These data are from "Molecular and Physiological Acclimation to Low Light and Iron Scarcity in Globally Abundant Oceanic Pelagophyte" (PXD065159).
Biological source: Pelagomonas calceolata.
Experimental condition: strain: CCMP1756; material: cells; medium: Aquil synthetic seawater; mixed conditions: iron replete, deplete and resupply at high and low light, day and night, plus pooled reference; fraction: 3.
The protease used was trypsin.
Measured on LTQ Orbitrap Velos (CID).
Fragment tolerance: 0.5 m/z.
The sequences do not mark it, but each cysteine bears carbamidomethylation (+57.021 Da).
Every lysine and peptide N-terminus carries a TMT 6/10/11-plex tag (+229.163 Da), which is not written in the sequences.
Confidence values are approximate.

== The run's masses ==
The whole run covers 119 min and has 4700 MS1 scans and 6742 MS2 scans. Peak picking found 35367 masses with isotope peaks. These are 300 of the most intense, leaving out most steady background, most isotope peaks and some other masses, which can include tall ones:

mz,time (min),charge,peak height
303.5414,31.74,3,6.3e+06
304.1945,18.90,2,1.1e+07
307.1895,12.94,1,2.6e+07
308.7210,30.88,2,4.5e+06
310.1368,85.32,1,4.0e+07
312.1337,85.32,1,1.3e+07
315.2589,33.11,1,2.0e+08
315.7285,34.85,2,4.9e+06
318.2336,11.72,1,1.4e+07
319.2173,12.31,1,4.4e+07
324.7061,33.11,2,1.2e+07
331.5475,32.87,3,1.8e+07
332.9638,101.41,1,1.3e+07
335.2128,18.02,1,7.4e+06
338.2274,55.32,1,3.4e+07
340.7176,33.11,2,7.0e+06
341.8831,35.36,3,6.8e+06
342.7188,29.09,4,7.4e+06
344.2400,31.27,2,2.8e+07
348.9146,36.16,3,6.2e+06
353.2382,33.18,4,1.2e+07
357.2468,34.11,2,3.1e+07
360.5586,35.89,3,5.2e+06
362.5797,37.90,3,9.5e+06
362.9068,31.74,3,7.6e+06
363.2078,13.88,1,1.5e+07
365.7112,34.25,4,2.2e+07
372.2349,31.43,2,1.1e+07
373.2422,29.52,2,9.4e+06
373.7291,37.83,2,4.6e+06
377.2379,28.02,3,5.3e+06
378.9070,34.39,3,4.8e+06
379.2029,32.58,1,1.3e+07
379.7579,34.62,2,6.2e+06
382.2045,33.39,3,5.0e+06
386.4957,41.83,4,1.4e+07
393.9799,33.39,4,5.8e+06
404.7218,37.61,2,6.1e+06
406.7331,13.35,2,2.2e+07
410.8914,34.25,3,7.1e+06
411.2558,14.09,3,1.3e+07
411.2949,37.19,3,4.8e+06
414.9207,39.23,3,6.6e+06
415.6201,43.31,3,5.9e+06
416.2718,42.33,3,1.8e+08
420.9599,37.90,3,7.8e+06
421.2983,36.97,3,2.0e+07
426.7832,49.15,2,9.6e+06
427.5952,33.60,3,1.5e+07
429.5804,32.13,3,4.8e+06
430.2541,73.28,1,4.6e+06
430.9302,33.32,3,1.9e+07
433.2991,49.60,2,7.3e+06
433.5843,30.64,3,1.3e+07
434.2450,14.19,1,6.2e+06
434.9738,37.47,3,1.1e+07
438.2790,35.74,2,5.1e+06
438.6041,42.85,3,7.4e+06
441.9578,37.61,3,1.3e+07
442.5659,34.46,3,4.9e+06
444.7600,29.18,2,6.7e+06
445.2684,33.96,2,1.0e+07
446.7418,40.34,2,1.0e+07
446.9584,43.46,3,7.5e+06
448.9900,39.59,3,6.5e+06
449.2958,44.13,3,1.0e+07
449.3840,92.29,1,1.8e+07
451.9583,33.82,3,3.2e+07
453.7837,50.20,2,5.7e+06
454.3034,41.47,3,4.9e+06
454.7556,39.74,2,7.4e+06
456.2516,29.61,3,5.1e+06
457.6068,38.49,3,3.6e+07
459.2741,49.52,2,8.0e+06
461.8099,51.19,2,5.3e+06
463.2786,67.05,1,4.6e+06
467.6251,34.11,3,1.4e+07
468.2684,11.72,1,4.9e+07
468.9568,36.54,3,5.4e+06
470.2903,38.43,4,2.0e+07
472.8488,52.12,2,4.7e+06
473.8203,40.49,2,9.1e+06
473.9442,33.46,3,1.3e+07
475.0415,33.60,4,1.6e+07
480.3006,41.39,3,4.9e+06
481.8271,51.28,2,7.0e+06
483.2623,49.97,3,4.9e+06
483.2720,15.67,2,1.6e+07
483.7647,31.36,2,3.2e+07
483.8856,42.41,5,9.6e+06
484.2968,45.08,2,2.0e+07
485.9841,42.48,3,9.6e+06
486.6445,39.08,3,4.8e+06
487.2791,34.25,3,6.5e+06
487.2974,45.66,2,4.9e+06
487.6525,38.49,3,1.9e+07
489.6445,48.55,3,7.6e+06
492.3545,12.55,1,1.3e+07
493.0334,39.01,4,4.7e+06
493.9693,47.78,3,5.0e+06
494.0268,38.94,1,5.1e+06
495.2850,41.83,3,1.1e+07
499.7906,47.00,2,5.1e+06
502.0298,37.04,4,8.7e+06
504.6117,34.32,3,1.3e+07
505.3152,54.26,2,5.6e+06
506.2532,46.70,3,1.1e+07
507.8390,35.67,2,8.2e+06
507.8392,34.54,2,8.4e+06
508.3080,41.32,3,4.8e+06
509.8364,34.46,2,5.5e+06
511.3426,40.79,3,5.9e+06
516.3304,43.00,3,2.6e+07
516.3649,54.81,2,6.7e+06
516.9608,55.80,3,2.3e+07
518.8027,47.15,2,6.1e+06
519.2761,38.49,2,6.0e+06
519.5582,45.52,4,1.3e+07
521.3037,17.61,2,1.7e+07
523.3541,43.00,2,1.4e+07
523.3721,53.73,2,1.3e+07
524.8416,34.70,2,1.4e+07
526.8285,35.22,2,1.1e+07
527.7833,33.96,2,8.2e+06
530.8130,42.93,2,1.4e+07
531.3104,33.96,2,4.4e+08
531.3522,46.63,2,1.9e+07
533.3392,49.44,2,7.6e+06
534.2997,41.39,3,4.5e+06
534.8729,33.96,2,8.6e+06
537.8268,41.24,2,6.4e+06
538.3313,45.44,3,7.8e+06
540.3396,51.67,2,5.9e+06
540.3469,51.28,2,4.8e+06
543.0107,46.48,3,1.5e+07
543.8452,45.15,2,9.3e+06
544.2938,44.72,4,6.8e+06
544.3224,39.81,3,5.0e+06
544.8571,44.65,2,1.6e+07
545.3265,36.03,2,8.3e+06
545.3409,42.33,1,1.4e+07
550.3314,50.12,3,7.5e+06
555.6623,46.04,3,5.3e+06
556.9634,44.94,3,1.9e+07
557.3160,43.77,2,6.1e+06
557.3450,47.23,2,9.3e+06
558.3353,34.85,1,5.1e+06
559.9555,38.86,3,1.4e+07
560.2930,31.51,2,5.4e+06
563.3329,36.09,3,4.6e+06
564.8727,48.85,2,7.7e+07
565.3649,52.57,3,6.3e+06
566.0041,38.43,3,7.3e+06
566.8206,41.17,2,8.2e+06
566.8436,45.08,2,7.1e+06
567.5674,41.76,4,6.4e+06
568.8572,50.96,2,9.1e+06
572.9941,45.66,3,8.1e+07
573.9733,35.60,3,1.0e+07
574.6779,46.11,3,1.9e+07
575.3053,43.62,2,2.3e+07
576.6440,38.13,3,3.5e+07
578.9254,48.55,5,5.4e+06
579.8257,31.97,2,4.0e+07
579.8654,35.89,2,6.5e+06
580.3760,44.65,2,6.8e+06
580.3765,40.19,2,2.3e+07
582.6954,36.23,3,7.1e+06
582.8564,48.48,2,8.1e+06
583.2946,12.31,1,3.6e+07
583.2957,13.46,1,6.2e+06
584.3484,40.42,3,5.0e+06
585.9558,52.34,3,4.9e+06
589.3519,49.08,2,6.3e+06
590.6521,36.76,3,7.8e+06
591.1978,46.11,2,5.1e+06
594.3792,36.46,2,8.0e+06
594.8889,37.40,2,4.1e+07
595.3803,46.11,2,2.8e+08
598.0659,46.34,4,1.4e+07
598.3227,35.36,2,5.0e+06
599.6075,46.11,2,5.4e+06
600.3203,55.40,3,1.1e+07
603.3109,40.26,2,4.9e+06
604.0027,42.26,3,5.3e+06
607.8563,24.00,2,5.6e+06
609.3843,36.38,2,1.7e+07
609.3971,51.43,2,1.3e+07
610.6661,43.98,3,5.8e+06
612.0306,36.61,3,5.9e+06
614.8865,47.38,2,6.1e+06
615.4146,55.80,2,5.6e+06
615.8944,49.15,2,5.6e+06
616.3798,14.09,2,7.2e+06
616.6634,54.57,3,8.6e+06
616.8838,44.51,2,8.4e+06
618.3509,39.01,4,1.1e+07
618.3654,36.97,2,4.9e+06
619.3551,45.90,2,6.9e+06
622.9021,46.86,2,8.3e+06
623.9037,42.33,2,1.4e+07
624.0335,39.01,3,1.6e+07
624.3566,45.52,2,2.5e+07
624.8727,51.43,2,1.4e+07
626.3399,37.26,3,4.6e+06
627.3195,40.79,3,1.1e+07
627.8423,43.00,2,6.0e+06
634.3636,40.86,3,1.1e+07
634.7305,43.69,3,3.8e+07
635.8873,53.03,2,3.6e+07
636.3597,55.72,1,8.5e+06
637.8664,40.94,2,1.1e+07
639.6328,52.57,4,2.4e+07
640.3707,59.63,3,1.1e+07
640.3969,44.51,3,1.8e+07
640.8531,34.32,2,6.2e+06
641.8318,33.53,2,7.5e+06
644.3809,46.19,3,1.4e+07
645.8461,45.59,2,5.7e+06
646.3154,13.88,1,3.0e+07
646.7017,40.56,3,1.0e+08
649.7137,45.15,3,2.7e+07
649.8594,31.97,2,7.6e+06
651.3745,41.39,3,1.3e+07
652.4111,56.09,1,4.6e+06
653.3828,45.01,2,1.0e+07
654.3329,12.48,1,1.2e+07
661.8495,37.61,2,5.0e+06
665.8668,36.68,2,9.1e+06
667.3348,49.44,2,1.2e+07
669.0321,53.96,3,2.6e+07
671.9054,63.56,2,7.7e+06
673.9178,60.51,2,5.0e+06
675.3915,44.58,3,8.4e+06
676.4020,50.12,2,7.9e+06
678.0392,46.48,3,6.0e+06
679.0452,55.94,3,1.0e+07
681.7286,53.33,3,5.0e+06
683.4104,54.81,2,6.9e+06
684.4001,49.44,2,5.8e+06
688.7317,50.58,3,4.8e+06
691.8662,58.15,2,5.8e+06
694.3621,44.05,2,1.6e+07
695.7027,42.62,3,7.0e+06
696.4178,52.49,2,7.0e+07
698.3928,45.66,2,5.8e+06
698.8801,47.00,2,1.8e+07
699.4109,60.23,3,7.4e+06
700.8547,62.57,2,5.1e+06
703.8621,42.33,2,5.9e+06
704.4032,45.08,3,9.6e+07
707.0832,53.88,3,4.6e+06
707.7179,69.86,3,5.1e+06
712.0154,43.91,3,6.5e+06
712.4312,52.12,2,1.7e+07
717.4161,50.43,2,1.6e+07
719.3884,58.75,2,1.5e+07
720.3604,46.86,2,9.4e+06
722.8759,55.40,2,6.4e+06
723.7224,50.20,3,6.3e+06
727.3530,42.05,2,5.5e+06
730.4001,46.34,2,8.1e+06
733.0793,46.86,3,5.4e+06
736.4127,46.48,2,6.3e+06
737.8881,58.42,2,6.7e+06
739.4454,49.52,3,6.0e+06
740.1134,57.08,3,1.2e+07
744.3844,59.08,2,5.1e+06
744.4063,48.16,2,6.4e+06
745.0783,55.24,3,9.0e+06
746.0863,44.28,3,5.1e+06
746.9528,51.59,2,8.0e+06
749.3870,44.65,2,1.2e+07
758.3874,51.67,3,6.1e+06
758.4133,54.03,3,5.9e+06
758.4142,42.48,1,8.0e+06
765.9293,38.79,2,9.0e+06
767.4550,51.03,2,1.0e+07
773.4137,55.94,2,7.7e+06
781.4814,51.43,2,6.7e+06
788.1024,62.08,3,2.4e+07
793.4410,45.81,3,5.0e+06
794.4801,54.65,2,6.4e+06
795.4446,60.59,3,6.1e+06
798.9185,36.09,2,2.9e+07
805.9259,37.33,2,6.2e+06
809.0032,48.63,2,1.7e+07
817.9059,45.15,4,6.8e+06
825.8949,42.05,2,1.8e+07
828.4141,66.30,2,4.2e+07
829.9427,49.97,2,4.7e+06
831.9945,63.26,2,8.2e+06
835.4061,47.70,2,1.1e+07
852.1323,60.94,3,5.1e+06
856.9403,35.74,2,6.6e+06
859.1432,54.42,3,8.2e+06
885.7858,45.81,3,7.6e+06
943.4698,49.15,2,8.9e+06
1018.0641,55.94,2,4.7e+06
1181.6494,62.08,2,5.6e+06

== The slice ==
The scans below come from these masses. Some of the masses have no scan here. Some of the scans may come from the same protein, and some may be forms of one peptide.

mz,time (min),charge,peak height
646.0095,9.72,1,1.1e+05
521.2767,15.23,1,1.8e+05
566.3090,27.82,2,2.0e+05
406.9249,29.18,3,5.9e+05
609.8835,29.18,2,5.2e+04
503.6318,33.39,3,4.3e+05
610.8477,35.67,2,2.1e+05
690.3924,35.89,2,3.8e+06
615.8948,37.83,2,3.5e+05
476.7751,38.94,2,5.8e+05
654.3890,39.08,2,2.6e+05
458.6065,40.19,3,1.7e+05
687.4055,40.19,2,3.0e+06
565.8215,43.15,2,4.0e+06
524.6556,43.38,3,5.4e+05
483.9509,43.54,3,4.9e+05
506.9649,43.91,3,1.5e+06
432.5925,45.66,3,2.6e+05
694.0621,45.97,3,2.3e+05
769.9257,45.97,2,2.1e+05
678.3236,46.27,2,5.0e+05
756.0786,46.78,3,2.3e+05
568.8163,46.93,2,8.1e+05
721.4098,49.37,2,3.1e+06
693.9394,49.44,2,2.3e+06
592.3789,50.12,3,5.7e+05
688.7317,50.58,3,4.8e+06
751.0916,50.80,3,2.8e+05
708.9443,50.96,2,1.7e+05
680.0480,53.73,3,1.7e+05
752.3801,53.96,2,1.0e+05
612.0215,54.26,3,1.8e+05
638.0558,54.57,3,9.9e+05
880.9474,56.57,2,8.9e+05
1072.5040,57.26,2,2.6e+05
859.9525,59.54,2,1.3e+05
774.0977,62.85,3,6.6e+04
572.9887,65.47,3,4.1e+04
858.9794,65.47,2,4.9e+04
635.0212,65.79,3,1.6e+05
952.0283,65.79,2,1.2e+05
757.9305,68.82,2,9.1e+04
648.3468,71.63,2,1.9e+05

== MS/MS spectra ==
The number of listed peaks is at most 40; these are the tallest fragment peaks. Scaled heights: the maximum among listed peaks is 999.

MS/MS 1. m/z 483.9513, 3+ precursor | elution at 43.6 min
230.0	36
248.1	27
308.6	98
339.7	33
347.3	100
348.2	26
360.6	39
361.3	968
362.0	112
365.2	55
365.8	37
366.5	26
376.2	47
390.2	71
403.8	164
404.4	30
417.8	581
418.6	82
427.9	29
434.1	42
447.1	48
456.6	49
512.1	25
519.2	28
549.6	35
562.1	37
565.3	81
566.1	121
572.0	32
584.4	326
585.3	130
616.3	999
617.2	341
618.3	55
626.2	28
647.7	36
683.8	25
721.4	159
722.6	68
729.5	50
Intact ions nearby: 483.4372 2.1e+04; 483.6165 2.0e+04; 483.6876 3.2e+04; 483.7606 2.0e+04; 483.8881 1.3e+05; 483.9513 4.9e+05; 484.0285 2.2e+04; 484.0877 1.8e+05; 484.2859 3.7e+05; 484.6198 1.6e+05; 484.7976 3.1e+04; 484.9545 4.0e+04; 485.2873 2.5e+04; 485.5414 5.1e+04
Fragment assignments: 390.2 y3; 519.2 y4; 616.3 y5; 308.6 y5 2+; 729.5 y6; 365.2 y6 2+; 584.4 b3; 721.4 b4; 361.3 b4 2+; 417.8 b5 2+; 565.3 b8-H2O 2+; 585.3 b3 M+1; 617.2 y5 M+1; 722.6 b4 M+1
Top hit: LLQHLPESQR 99%

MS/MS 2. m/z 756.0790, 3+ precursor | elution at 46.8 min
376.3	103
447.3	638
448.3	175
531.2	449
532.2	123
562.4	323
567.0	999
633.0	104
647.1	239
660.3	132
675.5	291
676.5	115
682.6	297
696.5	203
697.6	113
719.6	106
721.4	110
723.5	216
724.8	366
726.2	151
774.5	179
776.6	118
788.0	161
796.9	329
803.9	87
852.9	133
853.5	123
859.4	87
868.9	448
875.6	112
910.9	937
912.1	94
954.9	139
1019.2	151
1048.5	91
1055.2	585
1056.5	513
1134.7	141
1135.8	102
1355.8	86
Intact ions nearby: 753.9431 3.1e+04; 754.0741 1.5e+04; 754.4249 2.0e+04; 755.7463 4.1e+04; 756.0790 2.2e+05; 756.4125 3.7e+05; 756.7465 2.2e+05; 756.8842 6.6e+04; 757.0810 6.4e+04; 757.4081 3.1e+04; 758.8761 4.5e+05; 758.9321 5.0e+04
Fragment assignments: 376.3 y1; 447.3 y2; 562.4 y3; 675.5 y4; 774.5 y5; 875.6 y6; 1134.7 y8; 803.9 y10 2+; 868.9 y11 2+; 954.9 y13 2+; 531.2 b3; 660.3 b4; 567.0 b6 2+; 647.1 b7 2+; 696.5 b8 2+; 852.9 b11 2+; 910.9 b12 2+; 448.3 y2 M+1; 532.2 b3 M+1; 676.5 y4 M+1; 1135.8 y8 M+1
Top hit: EGDEKDCVTVLDAK 99%

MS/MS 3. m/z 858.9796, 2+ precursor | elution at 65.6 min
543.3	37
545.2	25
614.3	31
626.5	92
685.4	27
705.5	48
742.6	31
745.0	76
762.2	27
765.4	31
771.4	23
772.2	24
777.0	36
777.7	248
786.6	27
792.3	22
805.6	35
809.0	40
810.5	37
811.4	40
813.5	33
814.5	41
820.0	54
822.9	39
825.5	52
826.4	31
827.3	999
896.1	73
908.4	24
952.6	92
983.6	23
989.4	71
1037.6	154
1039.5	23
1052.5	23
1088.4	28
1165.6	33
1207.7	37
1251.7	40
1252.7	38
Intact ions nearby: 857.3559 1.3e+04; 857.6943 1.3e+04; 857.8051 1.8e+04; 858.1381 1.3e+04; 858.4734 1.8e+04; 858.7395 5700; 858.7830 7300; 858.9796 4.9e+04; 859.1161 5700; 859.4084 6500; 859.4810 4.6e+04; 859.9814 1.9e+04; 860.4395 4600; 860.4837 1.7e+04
Fragment assignments: 805.6 y7; 685.4 b5; 742.6 b6; 813.5 b7; 983.6 b9
Top hit: IAEAAGAVAVM[+15.9949]ALER 90%

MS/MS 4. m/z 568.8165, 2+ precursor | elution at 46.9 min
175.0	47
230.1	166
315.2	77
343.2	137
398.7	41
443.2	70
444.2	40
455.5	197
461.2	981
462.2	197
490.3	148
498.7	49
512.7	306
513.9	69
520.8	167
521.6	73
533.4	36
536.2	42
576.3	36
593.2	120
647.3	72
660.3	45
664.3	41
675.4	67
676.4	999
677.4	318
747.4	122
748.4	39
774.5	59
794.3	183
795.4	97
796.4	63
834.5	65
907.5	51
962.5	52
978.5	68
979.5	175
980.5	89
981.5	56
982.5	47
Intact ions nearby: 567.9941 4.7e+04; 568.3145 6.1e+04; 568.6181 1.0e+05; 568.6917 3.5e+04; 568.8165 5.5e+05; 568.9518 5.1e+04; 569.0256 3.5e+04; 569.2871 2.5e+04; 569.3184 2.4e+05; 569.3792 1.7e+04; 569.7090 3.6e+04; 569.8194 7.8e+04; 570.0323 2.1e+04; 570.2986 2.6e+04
Fragment assignments: 175.0 y1; 461.2 y4; 576.3 y5; 647.3 y6; 794.3 y7; 343.2 b1; 490.3 b2; 676.4 b4; 747.4 b5; 834.5 b6; 962.5 b7; 443.2 y4-H2O; 315.2 a1; 533.4 a3; 462.2 y4 M+1; 677.4 b4 M+1; 748.4 b5 M+1; 795.4 y7 M+1
Top hit: LFADASQR 99%

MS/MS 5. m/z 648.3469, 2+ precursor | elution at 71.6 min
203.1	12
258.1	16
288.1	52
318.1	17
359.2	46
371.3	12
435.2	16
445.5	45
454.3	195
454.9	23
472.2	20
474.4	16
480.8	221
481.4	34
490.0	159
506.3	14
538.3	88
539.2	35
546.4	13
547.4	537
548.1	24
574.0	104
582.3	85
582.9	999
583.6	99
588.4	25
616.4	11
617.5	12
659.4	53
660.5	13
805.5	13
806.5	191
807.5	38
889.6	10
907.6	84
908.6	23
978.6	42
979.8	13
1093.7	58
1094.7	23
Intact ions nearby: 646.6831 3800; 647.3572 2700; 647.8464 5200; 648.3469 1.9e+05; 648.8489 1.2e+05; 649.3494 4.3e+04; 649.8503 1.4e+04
Fragment assignments: 588.4 b3; 659.4 b4; 806.5 b5; 907.6 b6; 978.6 b7; 1093.7 b8; 889.6 b6-H2O; 660.5 b4 M+1; 807.5 b5 M+1; 908.6 b6 M+1; 979.8 b7 M+1; 1094.7 b8 M+1
Top hit: MINAFTADAL 99%

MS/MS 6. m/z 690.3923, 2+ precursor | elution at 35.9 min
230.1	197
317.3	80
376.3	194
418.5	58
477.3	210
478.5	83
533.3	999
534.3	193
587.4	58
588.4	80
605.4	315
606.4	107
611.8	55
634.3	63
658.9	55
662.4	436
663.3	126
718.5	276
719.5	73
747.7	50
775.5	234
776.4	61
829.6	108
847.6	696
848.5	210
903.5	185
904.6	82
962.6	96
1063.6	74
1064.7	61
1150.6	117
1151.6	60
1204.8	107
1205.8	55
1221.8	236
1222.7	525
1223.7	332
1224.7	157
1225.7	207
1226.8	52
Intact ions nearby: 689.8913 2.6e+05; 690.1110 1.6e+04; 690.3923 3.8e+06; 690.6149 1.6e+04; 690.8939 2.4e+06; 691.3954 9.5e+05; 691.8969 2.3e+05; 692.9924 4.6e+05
Fragment assignments: 376.3 y1; 477.3 y2; 605.4 y3; 718.5 y4; 847.6 y5; 962.6 y6; 1063.6 y7; 317.3 b1; 533.3 b3; 662.4 b4; 775.5 b5; 903.5 b6; 587.4 y3-H2O; 588.4 y3-NH3; 829.6 y5-H2O; 634.3 a4; 478.5 y2 M+1; 534.3 b3 M+1; 606.4 y3 M+1; 663.3 b4 M+1; 719.5 y4 M+1; 776.4 b5 M+1; 848.5 y5 M+1; 904.6 b6 M+1; 1064.7 y7 M+1
Top hit: STDEIQTK 99%

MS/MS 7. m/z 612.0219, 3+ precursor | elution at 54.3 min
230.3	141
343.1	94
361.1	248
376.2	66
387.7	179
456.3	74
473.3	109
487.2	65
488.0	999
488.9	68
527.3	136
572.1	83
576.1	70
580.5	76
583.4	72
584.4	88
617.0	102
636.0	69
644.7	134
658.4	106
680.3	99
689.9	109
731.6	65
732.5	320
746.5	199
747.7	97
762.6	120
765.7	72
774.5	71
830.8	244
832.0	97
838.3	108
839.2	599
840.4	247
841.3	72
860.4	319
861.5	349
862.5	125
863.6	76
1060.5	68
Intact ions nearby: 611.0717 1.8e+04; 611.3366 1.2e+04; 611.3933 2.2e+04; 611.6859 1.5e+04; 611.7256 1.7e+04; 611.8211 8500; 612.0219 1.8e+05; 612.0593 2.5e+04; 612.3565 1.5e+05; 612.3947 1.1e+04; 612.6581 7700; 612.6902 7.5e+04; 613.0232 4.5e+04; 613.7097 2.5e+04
Fragment assignments: 774.5 y4; 387.7 y4 2+; 488.0 y6 2+; 689.9 y10 2+; 746.5 y11 2+; 343.1 b1; 456.3 b2; 527.3 b3; 658.4 b4; 860.4 b6; 1060.5 b8; 830.8 b11 2+
Top hit: LLAMSDAELKER 99%

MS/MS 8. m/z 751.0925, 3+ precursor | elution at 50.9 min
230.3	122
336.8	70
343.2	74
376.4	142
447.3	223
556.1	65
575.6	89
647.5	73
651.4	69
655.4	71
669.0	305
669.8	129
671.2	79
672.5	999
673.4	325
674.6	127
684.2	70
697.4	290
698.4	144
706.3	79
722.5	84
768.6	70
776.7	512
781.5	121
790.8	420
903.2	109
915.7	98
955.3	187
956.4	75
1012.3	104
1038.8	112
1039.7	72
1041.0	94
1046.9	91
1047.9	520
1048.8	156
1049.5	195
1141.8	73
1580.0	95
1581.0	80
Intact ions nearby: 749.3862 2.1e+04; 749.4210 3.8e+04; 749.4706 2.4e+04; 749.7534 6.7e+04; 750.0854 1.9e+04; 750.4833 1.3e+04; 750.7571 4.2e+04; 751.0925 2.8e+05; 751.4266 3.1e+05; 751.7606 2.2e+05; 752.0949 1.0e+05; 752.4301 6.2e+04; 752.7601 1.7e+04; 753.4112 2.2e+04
Fragment assignments: 376.4 y1; 447.3 y2; 575.6 y3; 672.5 y4; 336.8 y4 2+; 915.7 y6; 1141.8 y8; 955.3 y15 2+; 556.1 b8 2+; 669.0 b10 2+; 697.4 b11 2+; 1580.0 b12; 790.8 b12 2+; 903.2 b14 2+; 655.4 y4-NH3; 781.5 b5-NH3 or b12-H2O 2+; 673.4 y4 M+1; 1581.0 b12 M+1
Top hit: IGERIPNTPEGWPQAK 99%

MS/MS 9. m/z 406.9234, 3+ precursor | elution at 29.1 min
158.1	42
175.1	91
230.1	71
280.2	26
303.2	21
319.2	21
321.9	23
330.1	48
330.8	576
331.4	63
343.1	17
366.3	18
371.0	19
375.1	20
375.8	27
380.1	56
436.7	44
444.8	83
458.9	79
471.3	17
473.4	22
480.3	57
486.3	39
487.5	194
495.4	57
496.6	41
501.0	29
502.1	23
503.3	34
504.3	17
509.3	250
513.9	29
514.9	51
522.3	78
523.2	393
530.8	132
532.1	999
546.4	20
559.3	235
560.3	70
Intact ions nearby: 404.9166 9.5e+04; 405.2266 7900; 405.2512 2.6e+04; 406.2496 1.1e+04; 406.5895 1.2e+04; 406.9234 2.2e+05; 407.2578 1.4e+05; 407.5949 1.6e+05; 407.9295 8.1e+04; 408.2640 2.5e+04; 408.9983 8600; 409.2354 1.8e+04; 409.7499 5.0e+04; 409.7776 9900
Fragment assignments: 175.1 y1; 330.8 y4 2+; 444.8 y6 2+; 559.3 b3; 458.9 b4 2+; 487.5 b5 2+; 523.2 b6 2+; 560.3 b3 M+1
Top hit: TIDKGAR 99%

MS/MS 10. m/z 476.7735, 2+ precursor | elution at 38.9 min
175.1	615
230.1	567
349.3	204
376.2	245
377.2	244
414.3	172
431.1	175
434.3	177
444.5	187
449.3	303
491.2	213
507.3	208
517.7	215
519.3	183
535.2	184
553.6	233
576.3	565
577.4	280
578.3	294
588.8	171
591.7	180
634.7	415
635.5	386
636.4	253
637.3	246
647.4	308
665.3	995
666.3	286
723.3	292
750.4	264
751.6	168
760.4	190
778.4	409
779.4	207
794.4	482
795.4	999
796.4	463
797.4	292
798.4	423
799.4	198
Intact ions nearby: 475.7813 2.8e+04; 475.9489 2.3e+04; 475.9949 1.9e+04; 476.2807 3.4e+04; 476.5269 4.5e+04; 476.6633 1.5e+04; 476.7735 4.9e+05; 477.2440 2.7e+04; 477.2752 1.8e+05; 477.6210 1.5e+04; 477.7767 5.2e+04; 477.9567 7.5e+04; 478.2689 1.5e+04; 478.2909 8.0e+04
Fragment assignments: 175.1 y1; 519.3 y5; 576.3 y6; 377.2 b1; 434.3 b2; 491.2 b3; 578.3 b4; 665.3 b5; 778.4 b6; 760.4 b6-H2O; 349.3 a1; 750.4 a6; 577.4 y6 M+1; 666.3 b5 M+1; 779.4 b6 M+1
Top hit: FGGSSIR 95%

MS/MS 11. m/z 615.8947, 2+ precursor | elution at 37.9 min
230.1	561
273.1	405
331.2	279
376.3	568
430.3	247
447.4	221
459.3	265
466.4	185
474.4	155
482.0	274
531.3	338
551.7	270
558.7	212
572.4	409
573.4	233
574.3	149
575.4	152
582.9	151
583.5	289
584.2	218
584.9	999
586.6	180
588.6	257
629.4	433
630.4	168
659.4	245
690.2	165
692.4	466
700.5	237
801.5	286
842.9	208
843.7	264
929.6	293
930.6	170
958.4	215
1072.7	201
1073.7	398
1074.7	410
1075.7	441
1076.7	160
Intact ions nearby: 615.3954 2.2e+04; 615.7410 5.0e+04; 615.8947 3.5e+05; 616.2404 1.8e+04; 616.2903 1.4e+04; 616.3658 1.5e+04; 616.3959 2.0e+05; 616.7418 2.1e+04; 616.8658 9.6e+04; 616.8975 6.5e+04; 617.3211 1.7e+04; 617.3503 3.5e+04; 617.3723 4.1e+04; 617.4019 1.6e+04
Fragment assignments: 376.3 y1; 572.4 y3; 629.4 y4; 700.5 y5; 801.5 y6; 331.2 b1; 430.3 b2; 531.3 b3; 659.4 b5; 630.4 y4 M+1
Top hit: TVTAGPVK 95%

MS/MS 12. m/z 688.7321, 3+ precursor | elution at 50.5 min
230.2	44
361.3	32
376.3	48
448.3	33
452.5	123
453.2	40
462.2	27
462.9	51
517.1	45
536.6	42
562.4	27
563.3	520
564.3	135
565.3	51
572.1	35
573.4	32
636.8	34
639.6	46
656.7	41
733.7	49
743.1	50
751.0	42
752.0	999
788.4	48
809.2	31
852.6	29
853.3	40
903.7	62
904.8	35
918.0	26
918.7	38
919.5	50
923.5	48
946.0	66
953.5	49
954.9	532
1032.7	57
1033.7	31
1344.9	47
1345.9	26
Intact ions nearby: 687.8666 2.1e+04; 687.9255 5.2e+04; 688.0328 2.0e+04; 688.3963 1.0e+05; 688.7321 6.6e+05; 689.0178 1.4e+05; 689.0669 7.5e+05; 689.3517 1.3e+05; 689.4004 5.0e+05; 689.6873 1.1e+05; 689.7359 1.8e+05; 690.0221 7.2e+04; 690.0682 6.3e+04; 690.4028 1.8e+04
Fragment assignments: 376.3 y1; 733.7 y2; 903.7 y4; 452.5 y4 2+; 573.4 y6 2+; 809.2 y10 2+; 852.6 y11 2+; 361.3 b1; 448.3 b2; 563.3 b3; 788.4 b5; 919.5 b6; 564.3 b3 M+1; 904.8 y4 M+1
Top hit: MSDPQMIEGIKK 99%

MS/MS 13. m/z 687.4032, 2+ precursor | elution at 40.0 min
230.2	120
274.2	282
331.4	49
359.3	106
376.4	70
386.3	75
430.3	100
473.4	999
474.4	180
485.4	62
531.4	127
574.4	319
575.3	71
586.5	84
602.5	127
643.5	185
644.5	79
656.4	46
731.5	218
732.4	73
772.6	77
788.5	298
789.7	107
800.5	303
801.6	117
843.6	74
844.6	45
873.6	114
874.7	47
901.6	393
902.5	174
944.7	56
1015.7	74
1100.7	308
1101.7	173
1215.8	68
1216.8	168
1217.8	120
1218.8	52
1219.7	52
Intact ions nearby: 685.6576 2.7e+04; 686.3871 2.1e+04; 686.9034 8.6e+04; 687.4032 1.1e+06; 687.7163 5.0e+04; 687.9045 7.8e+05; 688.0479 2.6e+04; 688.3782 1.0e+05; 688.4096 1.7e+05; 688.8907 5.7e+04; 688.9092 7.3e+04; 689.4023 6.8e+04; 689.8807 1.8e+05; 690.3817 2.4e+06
Fragment assignments: 376.4 y1; 473.4 y2; 586.5 y3; 643.5 y4; 772.6 y5; 843.6 y6; 944.7 y7; 1015.7 y8; 359.3 b1; 430.3 b2; 531.4 b3; 602.5 b4; 731.5 b5; 788.5 b6; 901.6 b7; 331.4 a1; 873.6 a7; 474.4 y2 M+1; 644.5 y4 M+1; 732.4 b5 M+1; 789.7 b6 M+1; 844.6 y6 M+1; 902.5 b7 M+1
Top hit: EATAEGIPK 99%

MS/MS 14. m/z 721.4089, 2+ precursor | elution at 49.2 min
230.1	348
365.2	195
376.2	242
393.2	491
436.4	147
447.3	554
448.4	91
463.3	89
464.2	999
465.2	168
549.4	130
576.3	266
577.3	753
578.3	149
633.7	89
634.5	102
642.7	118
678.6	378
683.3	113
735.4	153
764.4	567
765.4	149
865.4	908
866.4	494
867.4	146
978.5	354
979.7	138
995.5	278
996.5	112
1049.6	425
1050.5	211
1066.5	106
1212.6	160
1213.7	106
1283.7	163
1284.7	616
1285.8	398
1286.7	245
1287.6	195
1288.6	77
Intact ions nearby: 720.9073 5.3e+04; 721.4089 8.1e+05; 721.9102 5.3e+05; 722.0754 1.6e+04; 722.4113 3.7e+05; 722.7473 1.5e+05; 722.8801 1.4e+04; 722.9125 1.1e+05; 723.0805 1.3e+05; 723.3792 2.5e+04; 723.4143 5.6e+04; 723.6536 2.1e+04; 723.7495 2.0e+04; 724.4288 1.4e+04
Fragment assignments: 376.2 y1; 447.3 y2; 576.3 y3; 764.4 y5; 865.4 y6; 978.5 y7; 1049.6 y8; 393.2 b1; 464.2 b2; 577.3 b3; 735.4 b5; 995.5 b7; 1066.5 b8; 365.2 a1; 436.4 a2; 549.4 a3; 448.4 y2 M+1; 465.2 b2 M+1; 578.3 b3 M+1; 765.4 y5 M+1; 996.5 b7 M+1; 1050.5 y8 M+1
Top hit: YAITGMEAK 99%

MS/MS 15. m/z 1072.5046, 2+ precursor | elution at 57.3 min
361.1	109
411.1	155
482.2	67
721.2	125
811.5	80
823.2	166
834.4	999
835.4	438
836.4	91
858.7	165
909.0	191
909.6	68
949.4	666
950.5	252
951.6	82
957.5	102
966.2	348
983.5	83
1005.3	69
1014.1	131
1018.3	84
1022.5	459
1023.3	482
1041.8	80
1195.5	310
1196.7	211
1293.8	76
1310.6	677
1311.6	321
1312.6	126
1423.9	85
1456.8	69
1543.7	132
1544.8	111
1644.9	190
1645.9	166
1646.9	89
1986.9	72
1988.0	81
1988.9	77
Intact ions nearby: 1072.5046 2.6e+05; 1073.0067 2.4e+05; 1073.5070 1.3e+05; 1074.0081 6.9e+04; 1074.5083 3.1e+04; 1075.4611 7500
Fragment assignments: none made
Top hit: not identified

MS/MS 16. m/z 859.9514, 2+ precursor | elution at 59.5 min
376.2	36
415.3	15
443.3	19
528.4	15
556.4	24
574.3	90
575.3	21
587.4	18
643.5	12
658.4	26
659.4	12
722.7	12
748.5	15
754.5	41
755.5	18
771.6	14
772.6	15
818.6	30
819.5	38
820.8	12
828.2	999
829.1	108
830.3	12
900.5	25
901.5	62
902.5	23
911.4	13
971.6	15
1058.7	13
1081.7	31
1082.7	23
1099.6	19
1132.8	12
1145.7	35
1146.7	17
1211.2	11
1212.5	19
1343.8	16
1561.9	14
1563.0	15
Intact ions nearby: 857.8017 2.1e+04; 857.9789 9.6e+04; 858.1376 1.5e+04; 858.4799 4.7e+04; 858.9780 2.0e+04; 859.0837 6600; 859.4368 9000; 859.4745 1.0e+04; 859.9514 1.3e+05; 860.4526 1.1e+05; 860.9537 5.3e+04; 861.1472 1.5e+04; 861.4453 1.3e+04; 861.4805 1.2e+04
Fragment assignments: 574.3 y5; 901.5 y8; 443.3 b3; 556.4 b4; 818.6 b6; 1145.7 b9; 900.5 b7-NH3; 415.3 a3; 575.3 y5 M+1; 902.5 y8 M+1; 1146.7 b9 M+1
Top hit: GGVIM[+15.9949]DVIDAEQAR 90%

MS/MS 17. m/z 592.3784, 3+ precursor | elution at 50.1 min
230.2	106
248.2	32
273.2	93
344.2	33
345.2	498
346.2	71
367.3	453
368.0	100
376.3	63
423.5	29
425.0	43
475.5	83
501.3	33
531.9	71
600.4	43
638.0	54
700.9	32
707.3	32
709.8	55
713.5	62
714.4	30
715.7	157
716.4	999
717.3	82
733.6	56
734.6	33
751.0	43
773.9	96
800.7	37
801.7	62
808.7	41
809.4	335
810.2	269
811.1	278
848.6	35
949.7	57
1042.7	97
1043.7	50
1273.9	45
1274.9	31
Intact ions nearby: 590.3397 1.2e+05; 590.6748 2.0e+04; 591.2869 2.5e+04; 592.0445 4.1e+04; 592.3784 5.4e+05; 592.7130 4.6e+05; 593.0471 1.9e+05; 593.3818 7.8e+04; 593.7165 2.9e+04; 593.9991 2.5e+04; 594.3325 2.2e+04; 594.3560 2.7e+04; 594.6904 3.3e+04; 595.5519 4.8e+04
Fragment assignments: 376.3 y1; 733.6 y2; 367.3 y2 2+; 848.6 y3; 949.7 y4; 475.5 y4 2+; 531.9 y5 2+; 638.0 y7 2+; 716.4 y9 2+; 345.2 b1; 501.3 b3; 600.4 b4; 713.5 b5; 1042.7 b8; 714.4 b5 M+1; 734.6 y2 M+1; 1043.7 b8 M+1
Top hit: N[+0.9840]GVVLITDKK 90%

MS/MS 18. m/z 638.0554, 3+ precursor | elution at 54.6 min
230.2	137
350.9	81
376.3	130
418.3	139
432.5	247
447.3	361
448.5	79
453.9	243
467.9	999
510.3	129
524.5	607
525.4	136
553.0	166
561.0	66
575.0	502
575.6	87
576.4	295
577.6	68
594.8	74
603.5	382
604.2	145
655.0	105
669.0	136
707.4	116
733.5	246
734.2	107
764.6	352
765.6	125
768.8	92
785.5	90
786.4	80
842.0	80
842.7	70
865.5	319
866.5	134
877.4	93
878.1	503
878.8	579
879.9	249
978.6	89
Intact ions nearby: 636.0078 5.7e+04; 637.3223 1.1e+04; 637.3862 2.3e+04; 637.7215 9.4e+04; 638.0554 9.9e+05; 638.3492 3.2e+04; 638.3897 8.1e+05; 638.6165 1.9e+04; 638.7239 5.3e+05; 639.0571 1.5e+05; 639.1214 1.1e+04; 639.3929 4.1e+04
Against scan 14, this peptide measures about 470.34 Da heavier. The peaks in common include scan 14's y1, y2, y3, y5, y6 and y7.
Fragment assignments: 376.3 y1; 447.3 y2; 576.4 y3; 707.4 y4; 764.6 y5; 865.5 y6; 978.6 y7; 785.5 y10 2+; 350.9 b2 2+; 432.5 b3 2+; 467.9 b4 2+; 524.5 b5 2+; 575.0 b6 2+; 603.5 b7 2+; 669.0 b8 2+; 733.5 b9 2+; 768.8 b10 2+; 448.5 y2 M+1; 765.6 y5 M+1; 866.5 y6 M+1
Top hit: LKYAITGMEAK 99%

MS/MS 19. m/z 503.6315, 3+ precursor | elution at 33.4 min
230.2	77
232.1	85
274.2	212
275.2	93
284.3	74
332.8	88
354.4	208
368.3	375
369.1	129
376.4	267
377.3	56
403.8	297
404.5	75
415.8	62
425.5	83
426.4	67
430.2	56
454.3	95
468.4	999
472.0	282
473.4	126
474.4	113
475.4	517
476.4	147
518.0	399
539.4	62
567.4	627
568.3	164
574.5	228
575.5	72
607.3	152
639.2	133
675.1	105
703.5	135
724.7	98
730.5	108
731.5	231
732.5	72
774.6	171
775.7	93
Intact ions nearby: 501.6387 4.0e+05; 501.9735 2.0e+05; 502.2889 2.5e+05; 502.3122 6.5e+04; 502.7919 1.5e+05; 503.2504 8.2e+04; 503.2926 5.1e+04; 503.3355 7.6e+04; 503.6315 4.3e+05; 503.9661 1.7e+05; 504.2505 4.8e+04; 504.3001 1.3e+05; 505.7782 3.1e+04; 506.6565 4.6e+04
Fragment assignments: 376.4 y1; 475.4 y2; 574.5 y3; 703.5 y4; 774.6 y5; 472.0 y7 2+; 430.2 b2; 284.3 b3 2+; 332.8 b4 2+; 368.3 b5 2+; 403.8 b6 2+; 468.4 b7 2+; 518.0 b8 2+; 539.4 a3; 567.4 b3 or b9 2+; 377.3 y1 M+1; 476.4 y2 M+1; 575.5 y3 M+1; 775.7 y5 M+1
Top hit: EAHPAAEVVK 99%

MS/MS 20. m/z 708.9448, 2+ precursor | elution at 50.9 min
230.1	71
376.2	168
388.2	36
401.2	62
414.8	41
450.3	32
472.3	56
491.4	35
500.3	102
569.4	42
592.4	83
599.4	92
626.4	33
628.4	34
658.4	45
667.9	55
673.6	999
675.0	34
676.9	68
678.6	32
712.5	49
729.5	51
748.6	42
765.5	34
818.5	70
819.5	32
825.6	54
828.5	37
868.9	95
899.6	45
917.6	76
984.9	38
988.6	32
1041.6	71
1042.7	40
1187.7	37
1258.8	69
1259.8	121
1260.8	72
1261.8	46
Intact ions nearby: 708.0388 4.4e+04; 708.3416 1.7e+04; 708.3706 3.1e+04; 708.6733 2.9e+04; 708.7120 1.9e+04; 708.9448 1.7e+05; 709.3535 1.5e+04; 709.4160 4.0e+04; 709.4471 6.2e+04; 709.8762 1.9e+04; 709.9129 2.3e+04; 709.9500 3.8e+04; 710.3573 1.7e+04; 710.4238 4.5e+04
Fragment assignments: 376.2 y1; 491.4 y2; 592.4 y3; 818.5 y5; 917.6 y6; 401.2 b2; 500.3 b3; 599.4 b4; 712.5 b5; 825.6 b6; 1041.6 b8; 899.6 y6-H2O; 472.3 a3; 819.5 y5 M+1; 1042.7 b8 M+1
Top hit: NGVVLITDK 99%

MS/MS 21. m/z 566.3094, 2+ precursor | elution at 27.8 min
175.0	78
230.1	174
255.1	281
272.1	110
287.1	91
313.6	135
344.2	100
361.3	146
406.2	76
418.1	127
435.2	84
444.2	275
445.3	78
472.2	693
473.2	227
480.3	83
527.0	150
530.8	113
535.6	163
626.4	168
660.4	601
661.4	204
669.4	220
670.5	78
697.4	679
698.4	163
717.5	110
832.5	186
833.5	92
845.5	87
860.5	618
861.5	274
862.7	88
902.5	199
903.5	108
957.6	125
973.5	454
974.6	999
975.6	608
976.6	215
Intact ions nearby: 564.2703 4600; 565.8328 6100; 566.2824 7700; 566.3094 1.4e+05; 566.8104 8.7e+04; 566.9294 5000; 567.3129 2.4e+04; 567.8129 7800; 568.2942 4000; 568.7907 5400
Fragment assignments: 175.0 y1; 272.1 y2; 435.2 y3; 660.4 y6; 845.5 y8; 287.1 b1; 344.2 b2; 472.2 b3; 626.4 b5; 697.4 b6; 860.5 b7; 957.6 b8; 255.1 y2-NH3; 418.1 y3-NH3; 444.2 a3; 669.4 a6; 832.5 a7; 473.2 b3 M+1; 661.4 y6 M+1; 698.4 b6 M+1; 861.5 b7 M+1
Top hit: GGQPGAYPR 99%

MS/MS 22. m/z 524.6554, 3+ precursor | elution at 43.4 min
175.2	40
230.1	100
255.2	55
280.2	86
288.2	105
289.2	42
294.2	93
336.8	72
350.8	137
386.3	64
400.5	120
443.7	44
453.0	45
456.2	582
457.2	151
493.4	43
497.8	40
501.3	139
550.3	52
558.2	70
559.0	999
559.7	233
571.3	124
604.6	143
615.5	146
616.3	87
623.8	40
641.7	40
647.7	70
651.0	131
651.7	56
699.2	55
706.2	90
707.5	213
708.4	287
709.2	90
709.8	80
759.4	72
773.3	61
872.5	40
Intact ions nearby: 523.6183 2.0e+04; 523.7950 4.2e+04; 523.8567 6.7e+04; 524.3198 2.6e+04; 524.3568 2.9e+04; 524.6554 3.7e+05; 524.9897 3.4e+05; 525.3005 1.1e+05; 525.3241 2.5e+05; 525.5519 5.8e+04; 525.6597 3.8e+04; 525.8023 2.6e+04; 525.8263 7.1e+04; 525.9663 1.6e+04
Fragment assignments: 175.2 y1; 456.2 y4; 571.3 y5; 773.3 y7; 872.5 y8; 493.4 y9 2+; 294.2 b1 2+; 350.8 b2 2+; 400.5 b3 2+; 443.7 b4 2+; 501.3 b5 2+; 559.0 b6 2+; 615.5 b7 2+; 651.0 b8 2+; 255.2 y2-NH3; 457.2 y4 M+1
Top hit: KLVSDDLAPR 99%

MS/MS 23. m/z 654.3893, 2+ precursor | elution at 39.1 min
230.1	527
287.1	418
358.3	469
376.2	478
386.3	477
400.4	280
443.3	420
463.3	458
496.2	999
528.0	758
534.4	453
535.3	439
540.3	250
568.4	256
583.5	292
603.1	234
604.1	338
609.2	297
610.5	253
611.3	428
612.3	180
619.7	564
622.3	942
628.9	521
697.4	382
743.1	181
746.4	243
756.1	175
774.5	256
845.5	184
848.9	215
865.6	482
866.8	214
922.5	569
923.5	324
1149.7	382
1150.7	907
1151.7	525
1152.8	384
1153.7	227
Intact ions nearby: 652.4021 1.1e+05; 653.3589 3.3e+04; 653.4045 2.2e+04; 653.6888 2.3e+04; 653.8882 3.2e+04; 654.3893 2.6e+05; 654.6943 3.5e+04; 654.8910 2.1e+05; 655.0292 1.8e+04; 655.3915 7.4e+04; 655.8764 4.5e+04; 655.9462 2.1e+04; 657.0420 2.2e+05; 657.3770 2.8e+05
Fragment assignments: 376.2 y1; 463.3 y2; 534.4 y3; 697.4 y4; 865.6 y6; 922.5 y7; 287.1 b1; 386.3 b2; 443.3 b3; 540.3 b4; 611.3 b5; 774.5 b6; 845.5 b7; 358.3 a2; 746.4 a6; 612.3 b5 M+1; 923.5 y7 M+1
Top hit: GVGPAYASK 99%

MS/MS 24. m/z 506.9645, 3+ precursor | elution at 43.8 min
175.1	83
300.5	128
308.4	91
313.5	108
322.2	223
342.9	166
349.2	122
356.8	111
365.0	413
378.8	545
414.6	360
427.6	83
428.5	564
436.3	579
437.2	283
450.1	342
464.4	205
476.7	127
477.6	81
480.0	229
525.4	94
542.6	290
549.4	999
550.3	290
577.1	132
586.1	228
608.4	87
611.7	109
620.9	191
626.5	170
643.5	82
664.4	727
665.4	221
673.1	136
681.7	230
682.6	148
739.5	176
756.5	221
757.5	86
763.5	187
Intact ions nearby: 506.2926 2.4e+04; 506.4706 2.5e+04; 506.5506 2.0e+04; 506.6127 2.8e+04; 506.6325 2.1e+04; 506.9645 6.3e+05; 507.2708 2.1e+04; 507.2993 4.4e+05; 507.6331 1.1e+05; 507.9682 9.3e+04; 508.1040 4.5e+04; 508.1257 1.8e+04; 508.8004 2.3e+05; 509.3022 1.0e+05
Fragment assignments: 175.1 y1; 349.2 y3; 436.3 y4; 549.4 y5; 664.4 y6; 763.5 y7; 643.5 b4; 756.5 b5; 378.8 b5 2+; 428.5 b6 2+; 542.6 b8 2+; 586.1 b9 2+; 673.1 b11 2+; 525.4 b3-NH3; 626.5 b4-NH3; 739.5 b5-NH3; 550.3 y5 M+1; 665.4 y6 M+1; 757.5 b5 M+1
Top hit: RGVTLVDISSSR 99%

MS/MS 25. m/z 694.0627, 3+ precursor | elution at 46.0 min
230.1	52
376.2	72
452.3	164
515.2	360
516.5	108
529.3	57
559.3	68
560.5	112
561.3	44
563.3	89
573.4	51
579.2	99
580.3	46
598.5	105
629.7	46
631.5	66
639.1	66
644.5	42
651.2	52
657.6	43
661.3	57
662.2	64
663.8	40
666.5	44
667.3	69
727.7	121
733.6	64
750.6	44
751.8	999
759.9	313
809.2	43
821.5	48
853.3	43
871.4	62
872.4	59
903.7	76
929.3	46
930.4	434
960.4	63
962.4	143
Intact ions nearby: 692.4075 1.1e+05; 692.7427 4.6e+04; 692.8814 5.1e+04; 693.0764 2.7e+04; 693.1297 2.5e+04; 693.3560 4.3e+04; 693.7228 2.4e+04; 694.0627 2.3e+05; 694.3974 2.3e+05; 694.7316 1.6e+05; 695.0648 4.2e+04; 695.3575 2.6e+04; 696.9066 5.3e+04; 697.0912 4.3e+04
Compared with scan 12, the neutral mass is about 15.99 Da heavier. Shared peaks include scan 12's y1, y2, y4, y4 2+, y6 2+ and y10 2+. Shifted by that mass: that scan's b3 to 579.2.
Fragment assignments: 376.2 y1; 733.6 y2; 903.7 y4; 452.3 y4 2+; 573.4 y6 2+; 639.1 y7 2+; 751.8 y9 2+; 809.2 y10 2+; 579.2 b3
Top hit: M[+15.9949]SDPQMIEGIKK 90% / MSDPQM[+15.9949]IEGIKK 5%
The fragments leave the site open.

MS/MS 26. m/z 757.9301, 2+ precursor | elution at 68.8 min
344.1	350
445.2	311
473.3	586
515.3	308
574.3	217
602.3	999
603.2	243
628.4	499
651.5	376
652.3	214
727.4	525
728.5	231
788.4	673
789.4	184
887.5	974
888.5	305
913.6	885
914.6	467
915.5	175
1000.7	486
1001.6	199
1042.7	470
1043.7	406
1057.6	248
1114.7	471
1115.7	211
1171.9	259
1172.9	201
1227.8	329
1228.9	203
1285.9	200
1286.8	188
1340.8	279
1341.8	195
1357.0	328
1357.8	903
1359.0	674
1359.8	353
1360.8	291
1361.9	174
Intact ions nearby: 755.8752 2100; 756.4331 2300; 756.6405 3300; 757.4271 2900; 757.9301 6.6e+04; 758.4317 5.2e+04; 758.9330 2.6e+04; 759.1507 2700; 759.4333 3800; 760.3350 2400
Fragment assignments: 515.3 y5; 628.4 y6; 727.4 y7; 913.6 y8; 1042.7 y9; 1171.9 y10; 344.1 b1; 473.3 b2; 602.3 b3; 788.4 b4; 887.5 b5; 1000.7 b6; 1057.6 b7; 1114.7 b8; 1227.8 b9; 1340.8 b10; 445.2 a2; 574.3 a3; 603.2 b3 M+1; 728.5 y7 M+1; 789.4 b4 M+1; 888.5 b5 M+1; 914.6 y8 M+1; 1001.6 b6 M+1; 1115.7 b8 M+1; 1172.9 y10 M+1; 1228.9 b9 M+1; 1341.8 b10 M+1
Top hit: NEEWVLGGLLR 99%

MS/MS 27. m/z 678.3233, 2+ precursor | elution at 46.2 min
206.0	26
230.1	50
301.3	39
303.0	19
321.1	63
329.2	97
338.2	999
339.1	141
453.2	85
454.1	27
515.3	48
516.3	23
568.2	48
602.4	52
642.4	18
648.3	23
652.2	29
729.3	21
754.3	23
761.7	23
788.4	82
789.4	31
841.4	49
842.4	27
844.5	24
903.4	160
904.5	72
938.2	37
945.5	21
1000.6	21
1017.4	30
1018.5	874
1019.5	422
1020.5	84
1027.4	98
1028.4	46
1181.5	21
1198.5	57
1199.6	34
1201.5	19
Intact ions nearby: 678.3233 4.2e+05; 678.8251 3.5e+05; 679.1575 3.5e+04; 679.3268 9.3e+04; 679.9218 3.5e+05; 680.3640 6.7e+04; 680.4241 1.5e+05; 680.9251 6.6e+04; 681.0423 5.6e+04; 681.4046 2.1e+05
Fragment assignments: 338.2 y2; 453.2 y3; 568.2 y4; 754.3 y6; 841.4 y7; 1027.4 y8; 329.2 b1; 515.3 b2; 602.4 b3; 788.4 b5; 903.4 b6; 1018.5 b7; 1181.5 b8; 321.1 y2-NH3; 301.3 a1; 454.1 y3 M+1; 789.4 b5 M+1; 842.4 y7 M+1; 904.5 b6 M+1; 1019.5 b7 M+1; 1028.4 y8 M+1
Top hit: VWSGEDDYR 95%

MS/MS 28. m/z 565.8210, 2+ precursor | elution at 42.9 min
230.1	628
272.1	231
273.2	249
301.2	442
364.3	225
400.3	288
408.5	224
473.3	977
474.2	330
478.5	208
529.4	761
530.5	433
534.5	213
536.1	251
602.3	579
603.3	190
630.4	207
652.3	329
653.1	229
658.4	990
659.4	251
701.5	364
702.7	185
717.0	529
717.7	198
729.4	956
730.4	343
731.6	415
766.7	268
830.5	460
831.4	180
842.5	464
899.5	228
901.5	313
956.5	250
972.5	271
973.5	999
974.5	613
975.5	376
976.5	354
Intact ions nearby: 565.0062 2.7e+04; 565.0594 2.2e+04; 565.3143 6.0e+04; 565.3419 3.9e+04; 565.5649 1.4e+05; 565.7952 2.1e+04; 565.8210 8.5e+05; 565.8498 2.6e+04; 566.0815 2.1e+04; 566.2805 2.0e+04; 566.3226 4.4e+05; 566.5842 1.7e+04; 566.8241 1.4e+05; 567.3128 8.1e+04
Fragment assignments: 473.3 y5; 602.3 y6; 731.6 y7; 830.5 y8; 301.2 b1; 400.3 b2; 529.4 b3; 658.4 b4; 729.4 b5; 842.5 b6; 899.5 b7; 956.5 b8; 272.1 y3-NH3; 273.2 a1; 630.4 a4; 474.2 y5 M+1; 603.3 y6 M+1; 659.4 b4 M+1; 730.4 b5 M+1; 831.4 y8 M+1
Top hit: AVEEALGGR 99%

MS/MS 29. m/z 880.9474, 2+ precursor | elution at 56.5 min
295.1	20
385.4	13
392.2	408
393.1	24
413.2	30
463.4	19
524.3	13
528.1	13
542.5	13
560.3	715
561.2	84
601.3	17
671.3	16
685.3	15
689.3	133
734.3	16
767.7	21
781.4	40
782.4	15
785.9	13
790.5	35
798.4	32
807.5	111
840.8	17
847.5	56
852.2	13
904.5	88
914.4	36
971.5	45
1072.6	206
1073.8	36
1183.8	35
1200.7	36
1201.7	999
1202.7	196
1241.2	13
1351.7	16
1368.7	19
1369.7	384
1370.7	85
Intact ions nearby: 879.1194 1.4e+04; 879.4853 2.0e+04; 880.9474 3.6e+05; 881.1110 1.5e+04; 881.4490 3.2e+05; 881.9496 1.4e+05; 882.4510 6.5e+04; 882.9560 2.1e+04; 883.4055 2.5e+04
Fragment assignments: 295.1 y2; 392.2 y3; 560.3 y5; 689.3 y6; 914.4 y9; 971.5 y10; 790.5 b6; 847.5 b7; 904.5 b8; 1072.6 b10; 1201.7 b11; 1369.7 b13; 1183.8 b11-H2O; 1351.7 b13-H2O; 393.1 y3 M+1; 561.2 y5 M+1; 1073.8 b10 M+1; 1202.7 b11 M+1; 1370.7 b13 M+1
Top hit: TLGSTTGGPAEPAPFE 99%

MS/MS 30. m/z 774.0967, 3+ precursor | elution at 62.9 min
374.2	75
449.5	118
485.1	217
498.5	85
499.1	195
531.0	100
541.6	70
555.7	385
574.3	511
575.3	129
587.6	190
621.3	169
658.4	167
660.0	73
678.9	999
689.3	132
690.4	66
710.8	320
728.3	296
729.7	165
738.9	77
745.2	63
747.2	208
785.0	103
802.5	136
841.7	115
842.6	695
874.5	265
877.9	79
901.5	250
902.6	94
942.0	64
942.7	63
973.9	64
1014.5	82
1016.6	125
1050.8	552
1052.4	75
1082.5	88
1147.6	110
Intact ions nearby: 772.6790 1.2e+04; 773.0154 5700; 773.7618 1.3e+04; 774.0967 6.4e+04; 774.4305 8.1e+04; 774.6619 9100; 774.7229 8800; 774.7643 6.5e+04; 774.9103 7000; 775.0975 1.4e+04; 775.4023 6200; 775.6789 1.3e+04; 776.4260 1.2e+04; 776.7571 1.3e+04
Fragment assignments: 374.2 y3; 574.3 y5; 689.3 y6; 802.5 y7; 901.5 y8; 1016.6 y9; 1147.6 y10; 531.0 b6 2+; 587.6 b7 2+; 710.8 b9 2+; 874.5 b12 2+; 973.9 b14 2+; 575.3 y5 M+1; 690.4 y6 M+1; 902.6 y8 M+1
Top hit: M[+15.9949]LKGGVIMDVIDAEQAR 95%

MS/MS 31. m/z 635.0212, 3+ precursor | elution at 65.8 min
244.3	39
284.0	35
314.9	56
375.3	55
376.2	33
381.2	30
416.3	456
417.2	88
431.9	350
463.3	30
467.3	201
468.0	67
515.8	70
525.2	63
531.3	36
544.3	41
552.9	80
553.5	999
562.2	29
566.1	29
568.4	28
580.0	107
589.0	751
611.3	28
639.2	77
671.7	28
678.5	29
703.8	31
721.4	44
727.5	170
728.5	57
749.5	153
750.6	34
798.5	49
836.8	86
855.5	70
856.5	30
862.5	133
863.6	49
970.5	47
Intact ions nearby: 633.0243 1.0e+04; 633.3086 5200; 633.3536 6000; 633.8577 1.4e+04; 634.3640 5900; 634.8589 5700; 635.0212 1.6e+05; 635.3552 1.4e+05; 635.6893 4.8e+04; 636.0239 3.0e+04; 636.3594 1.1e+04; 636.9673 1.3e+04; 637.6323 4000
Fragment assignments: 416.3 y4; 314.9 y6 2+; 727.5 y7; 798.5 y8; 855.5 y9; 970.5 y10; 678.5 b4; 749.5 b5; 862.5 b6; 431.9 b6 2+; 467.3 b7 2+; 553.5 b9 2+; 589.0 b10 2+; 836.8 b15 2+; 611.3 y6-NH3; 544.3 b9-H2O 2+; 580.0 b10-H2O 2+; 417.2 y4 M+1; 728.5 y7 M+1; 750.6 b5 M+1; 856.5 y9 M+1; 863.6 b6 M+1
Top hit: TLSFAIADGAVPDALGR 99%

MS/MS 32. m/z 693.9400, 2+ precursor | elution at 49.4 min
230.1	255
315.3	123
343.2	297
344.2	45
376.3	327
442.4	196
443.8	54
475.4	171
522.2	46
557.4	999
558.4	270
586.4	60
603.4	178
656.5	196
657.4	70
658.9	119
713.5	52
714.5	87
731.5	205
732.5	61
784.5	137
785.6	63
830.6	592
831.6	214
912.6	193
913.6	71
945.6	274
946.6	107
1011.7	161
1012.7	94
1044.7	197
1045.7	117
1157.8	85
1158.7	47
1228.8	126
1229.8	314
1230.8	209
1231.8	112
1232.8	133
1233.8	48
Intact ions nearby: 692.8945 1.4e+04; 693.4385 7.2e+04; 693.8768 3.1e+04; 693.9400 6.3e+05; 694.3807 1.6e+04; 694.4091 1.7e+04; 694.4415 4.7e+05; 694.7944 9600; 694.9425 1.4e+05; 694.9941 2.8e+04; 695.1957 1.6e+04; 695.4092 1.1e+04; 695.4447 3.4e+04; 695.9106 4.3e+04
Fragment assignments: 376.3 y1; 475.4 y2; 603.4 y3; 731.5 y4; 830.6 y5; 945.6 y6; 1044.7 y7; 343.2 b1; 442.4 b2; 557.4 b3; 656.5 b4; 784.5 b5; 912.6 b6; 1011.7 b7; 586.4 y3-NH3; 713.5 y4-H2O; 714.5 y4-NH3; 315.3 a1; 558.4 b3 M+1; 657.4 b4 M+1; 732.5 y4 M+1; 785.6 b5 M+1; 831.6 y5 M+1; 913.6 b6 M+1; 946.6 y6 M+1; 1012.7 b7 M+1; 1045.7 y7 M+1
Top hit: LVDVQQVK 99%

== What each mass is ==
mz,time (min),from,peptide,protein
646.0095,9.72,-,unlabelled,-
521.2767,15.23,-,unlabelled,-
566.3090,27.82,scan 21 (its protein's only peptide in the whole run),GGQPGAYPR,Plastid light harvesting protein (A0A8J2S8W5) (rests on one peptide)
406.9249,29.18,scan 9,TIDKGAR,Alanine--tRNA ligase (A0A8J2X5F8)
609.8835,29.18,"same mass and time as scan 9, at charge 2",TIDKGAR,Alanine--tRNA ligase (A0A8J2X5F8)
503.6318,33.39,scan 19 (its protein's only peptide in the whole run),EAHPAAEVVK,Glycosyltransferase 2-like domain-containing protein (A0A7S3ZUS0) (rests on one peptide)
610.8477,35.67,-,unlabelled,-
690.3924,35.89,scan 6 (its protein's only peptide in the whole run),STDEIQTK,Uncharacterized protein (A0A8J2SXE7) (rests on one peptide)
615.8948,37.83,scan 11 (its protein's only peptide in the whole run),TVTAGPVK,"4-hydroxy-3-methylbut-2-en-1-yl diphosphate synthase (ferredoxin), chloroplastic (A0A8J2ST12) (rests on one peptide)"
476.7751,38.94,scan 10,FGGSSIR,Aspartokinase (A0A7S4A302)
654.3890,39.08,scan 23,GVGPAYASK,Adenylosuccinate synthetase (A0A8J2SPK4)
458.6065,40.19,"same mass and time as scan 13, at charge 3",EATAEGIPK,pyridoxal 5'-phosphate synthase (glutamine hydrolyzing) (A0A7S3ZPL8)
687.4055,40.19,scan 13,EATAEGIPK,pyridoxal 5'-phosphate synthase (glutamine hydrolyzing) (A0A7S3ZPL8)
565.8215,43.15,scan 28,AVEEALGGR,Adenylosuccinate synthetase (A0A8J2SPK4)
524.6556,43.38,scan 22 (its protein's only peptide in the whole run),KLVSDDLAPR,MBD domain-containing protein (A0A7S4ECV6) (rests on one peptide)
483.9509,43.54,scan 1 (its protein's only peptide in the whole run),LLQHLPESQR,Pru domain-containing protein (A0A8J2SXZ7) (rests on one peptide)
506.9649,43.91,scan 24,RGVTLVDISSSR,Aspartokinase (A0A7S4A302)
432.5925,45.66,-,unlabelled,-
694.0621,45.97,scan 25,M[+15.9949]SDPQMIEGIKK (site uncertain),pyridoxal 5'-phosphate synthase (glutamine hydrolyzing) (A0A7S3ZPL8)
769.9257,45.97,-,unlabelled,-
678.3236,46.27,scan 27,VWSGEDDYR,Anaphase-promoting complex subunit 4 WD40 domain-containing protein (A0A8J2SES6)
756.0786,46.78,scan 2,EGDEKDCVTVLDAK,Anaphase-promoting complex subunit 4 WD40 domain-containing protein (A0A8J2SES6)
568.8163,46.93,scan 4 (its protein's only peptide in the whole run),LFADASQR,proline--tRNA ligase (A0A8J2SB38) (rests on one peptide)
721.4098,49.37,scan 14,YAITGMEAK,40S ribosomal protein S4 (A0A8J2SF97)
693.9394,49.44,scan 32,LVDVQQVK,Proteasome alpha-type subunits domain-containing protein (A0A8J2SQ24)
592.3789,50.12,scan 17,N[+0.9840]GVVLITDKK,Proteasome alpha-type subunits domain-containing protein (A0A8J2SQ24)
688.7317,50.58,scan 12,MSDPQMIEGIKK,pyridoxal 5'-phosphate synthase (glutamine hydrolyzing) (A0A7S3ZPL8)
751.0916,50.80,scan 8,IGERIPNTPEGWPQAK,Alanine--tRNA ligase (A0A8J2X5F8)
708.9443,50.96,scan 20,NGVVLITDK,Proteasome alpha-type subunits domain-containing protein (A0A8J2SQ24)
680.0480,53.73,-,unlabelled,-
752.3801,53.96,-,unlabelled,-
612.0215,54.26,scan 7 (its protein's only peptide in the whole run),LLAMSDAELKER,Methyltransferase type 12 domain-containing protein (A0A8J2WRS5) (rests on one peptide)
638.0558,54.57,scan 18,LKYAITGMEAK,40S ribosomal protein S4 (A0A8J2SF97)
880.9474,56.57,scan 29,TLGSTTGGPAEPAPFE,Tryptophan synthase beta chain-like PALP domain-containing protein (A0A6S8T3M4)
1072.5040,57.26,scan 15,unlabelled,-
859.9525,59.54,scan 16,GGVIM[+15.9949]DVIDAEQAR,pyridoxal 5'-phosphate synthase (glutamine hydrolyzing) (A0A7S3ZPL8)
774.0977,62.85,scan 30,M[+15.9949]LKGGVIMDVIDAEQAR,pyridoxal 5'-phosphate synthase (glutamine hydrolyzing) (A0A7S3ZPL8)
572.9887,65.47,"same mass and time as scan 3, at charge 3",IAEAAGAVAVM[+15.9949]ALER,pyridoxal 5'-phosphate synthase (glutamine hydrolyzing) (A0A7S3ZPL8)
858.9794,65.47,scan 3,IAEAAGAVAVM[+15.9949]ALER,pyridoxal 5'-phosphate synthase (glutamine hydrolyzing) (A0A7S3ZPL8)
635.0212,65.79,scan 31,TLSFAIADGAVPDALGR,Alanine--tRNA ligase (A0A8J2X5F8)
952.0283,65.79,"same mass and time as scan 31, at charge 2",TLSFAIADGAVPDALGR,Alanine--tRNA ligase (A0A8J2X5F8)
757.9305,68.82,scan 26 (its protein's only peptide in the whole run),NEEWVLGGLLR,Plastid lipid-associated protein/fibrillin conserved domain-containing protein (A0A7S3ZJ26) (rests on one peptide)
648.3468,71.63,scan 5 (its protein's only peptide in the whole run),MINAFTADAL,Carboxypeptidase (A0A8J2WUG1) (rests on one peptide)

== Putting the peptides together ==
- Scans 2 and 27: 2 peptides of Anaphase-promoting complex subunit 4 WD40 domain-containing protein (PECAL_2P15440, A0A8J2SES6). These scans cover residues 82-90 and 168-181 of its 390 residues.
- Scans 3, 12, 13, 16, 25 and 30: 5 peptides of pyridoxal 5'-phosphate synthase (glutamine hydrolyzing) (PCAL00307_LOCUS5345, A0A7S3ZPL8). These scans cover residues 29-60, 74-85 and 310-318 of its 336 residues.
- Scans 8, 9 and 31: 3 peptides of Alanine--tRNA ligase (PECAL_5P04600, A0A8J2X5F8). These scans cover residues 14-29, 329-345 and 410-416 of its 1000 residues.
- Scans 10 and 24: 2 peptides of Aspartokinase (PCAL00307_LOCUS17379, A0A7S4A302). These scans cover residues 60-66 and 381-392 of its 535 residues.
- Scans 14 and 18: 2 peptides of 40S ribosomal protein S4 (PECAL_3P09640, A0A8J2SF97). These scans cover residues 52-62 of its 260 residues.
- Scans 17, 20 and 32: 3 peptides of Proteasome alpha-type subunits domain-containing protein (PECAL_3P12250, A0A8J2SQ24). These scans cover residues 43-52 and 57-64 of its 236 residues.
- Scans 23 and 28: 2 peptides of Adenylosuccinate synthetase (PECAL_5P10200, A0A8J2SPK4). These scans cover residues 170-178 and 445-453 of its 473 residues.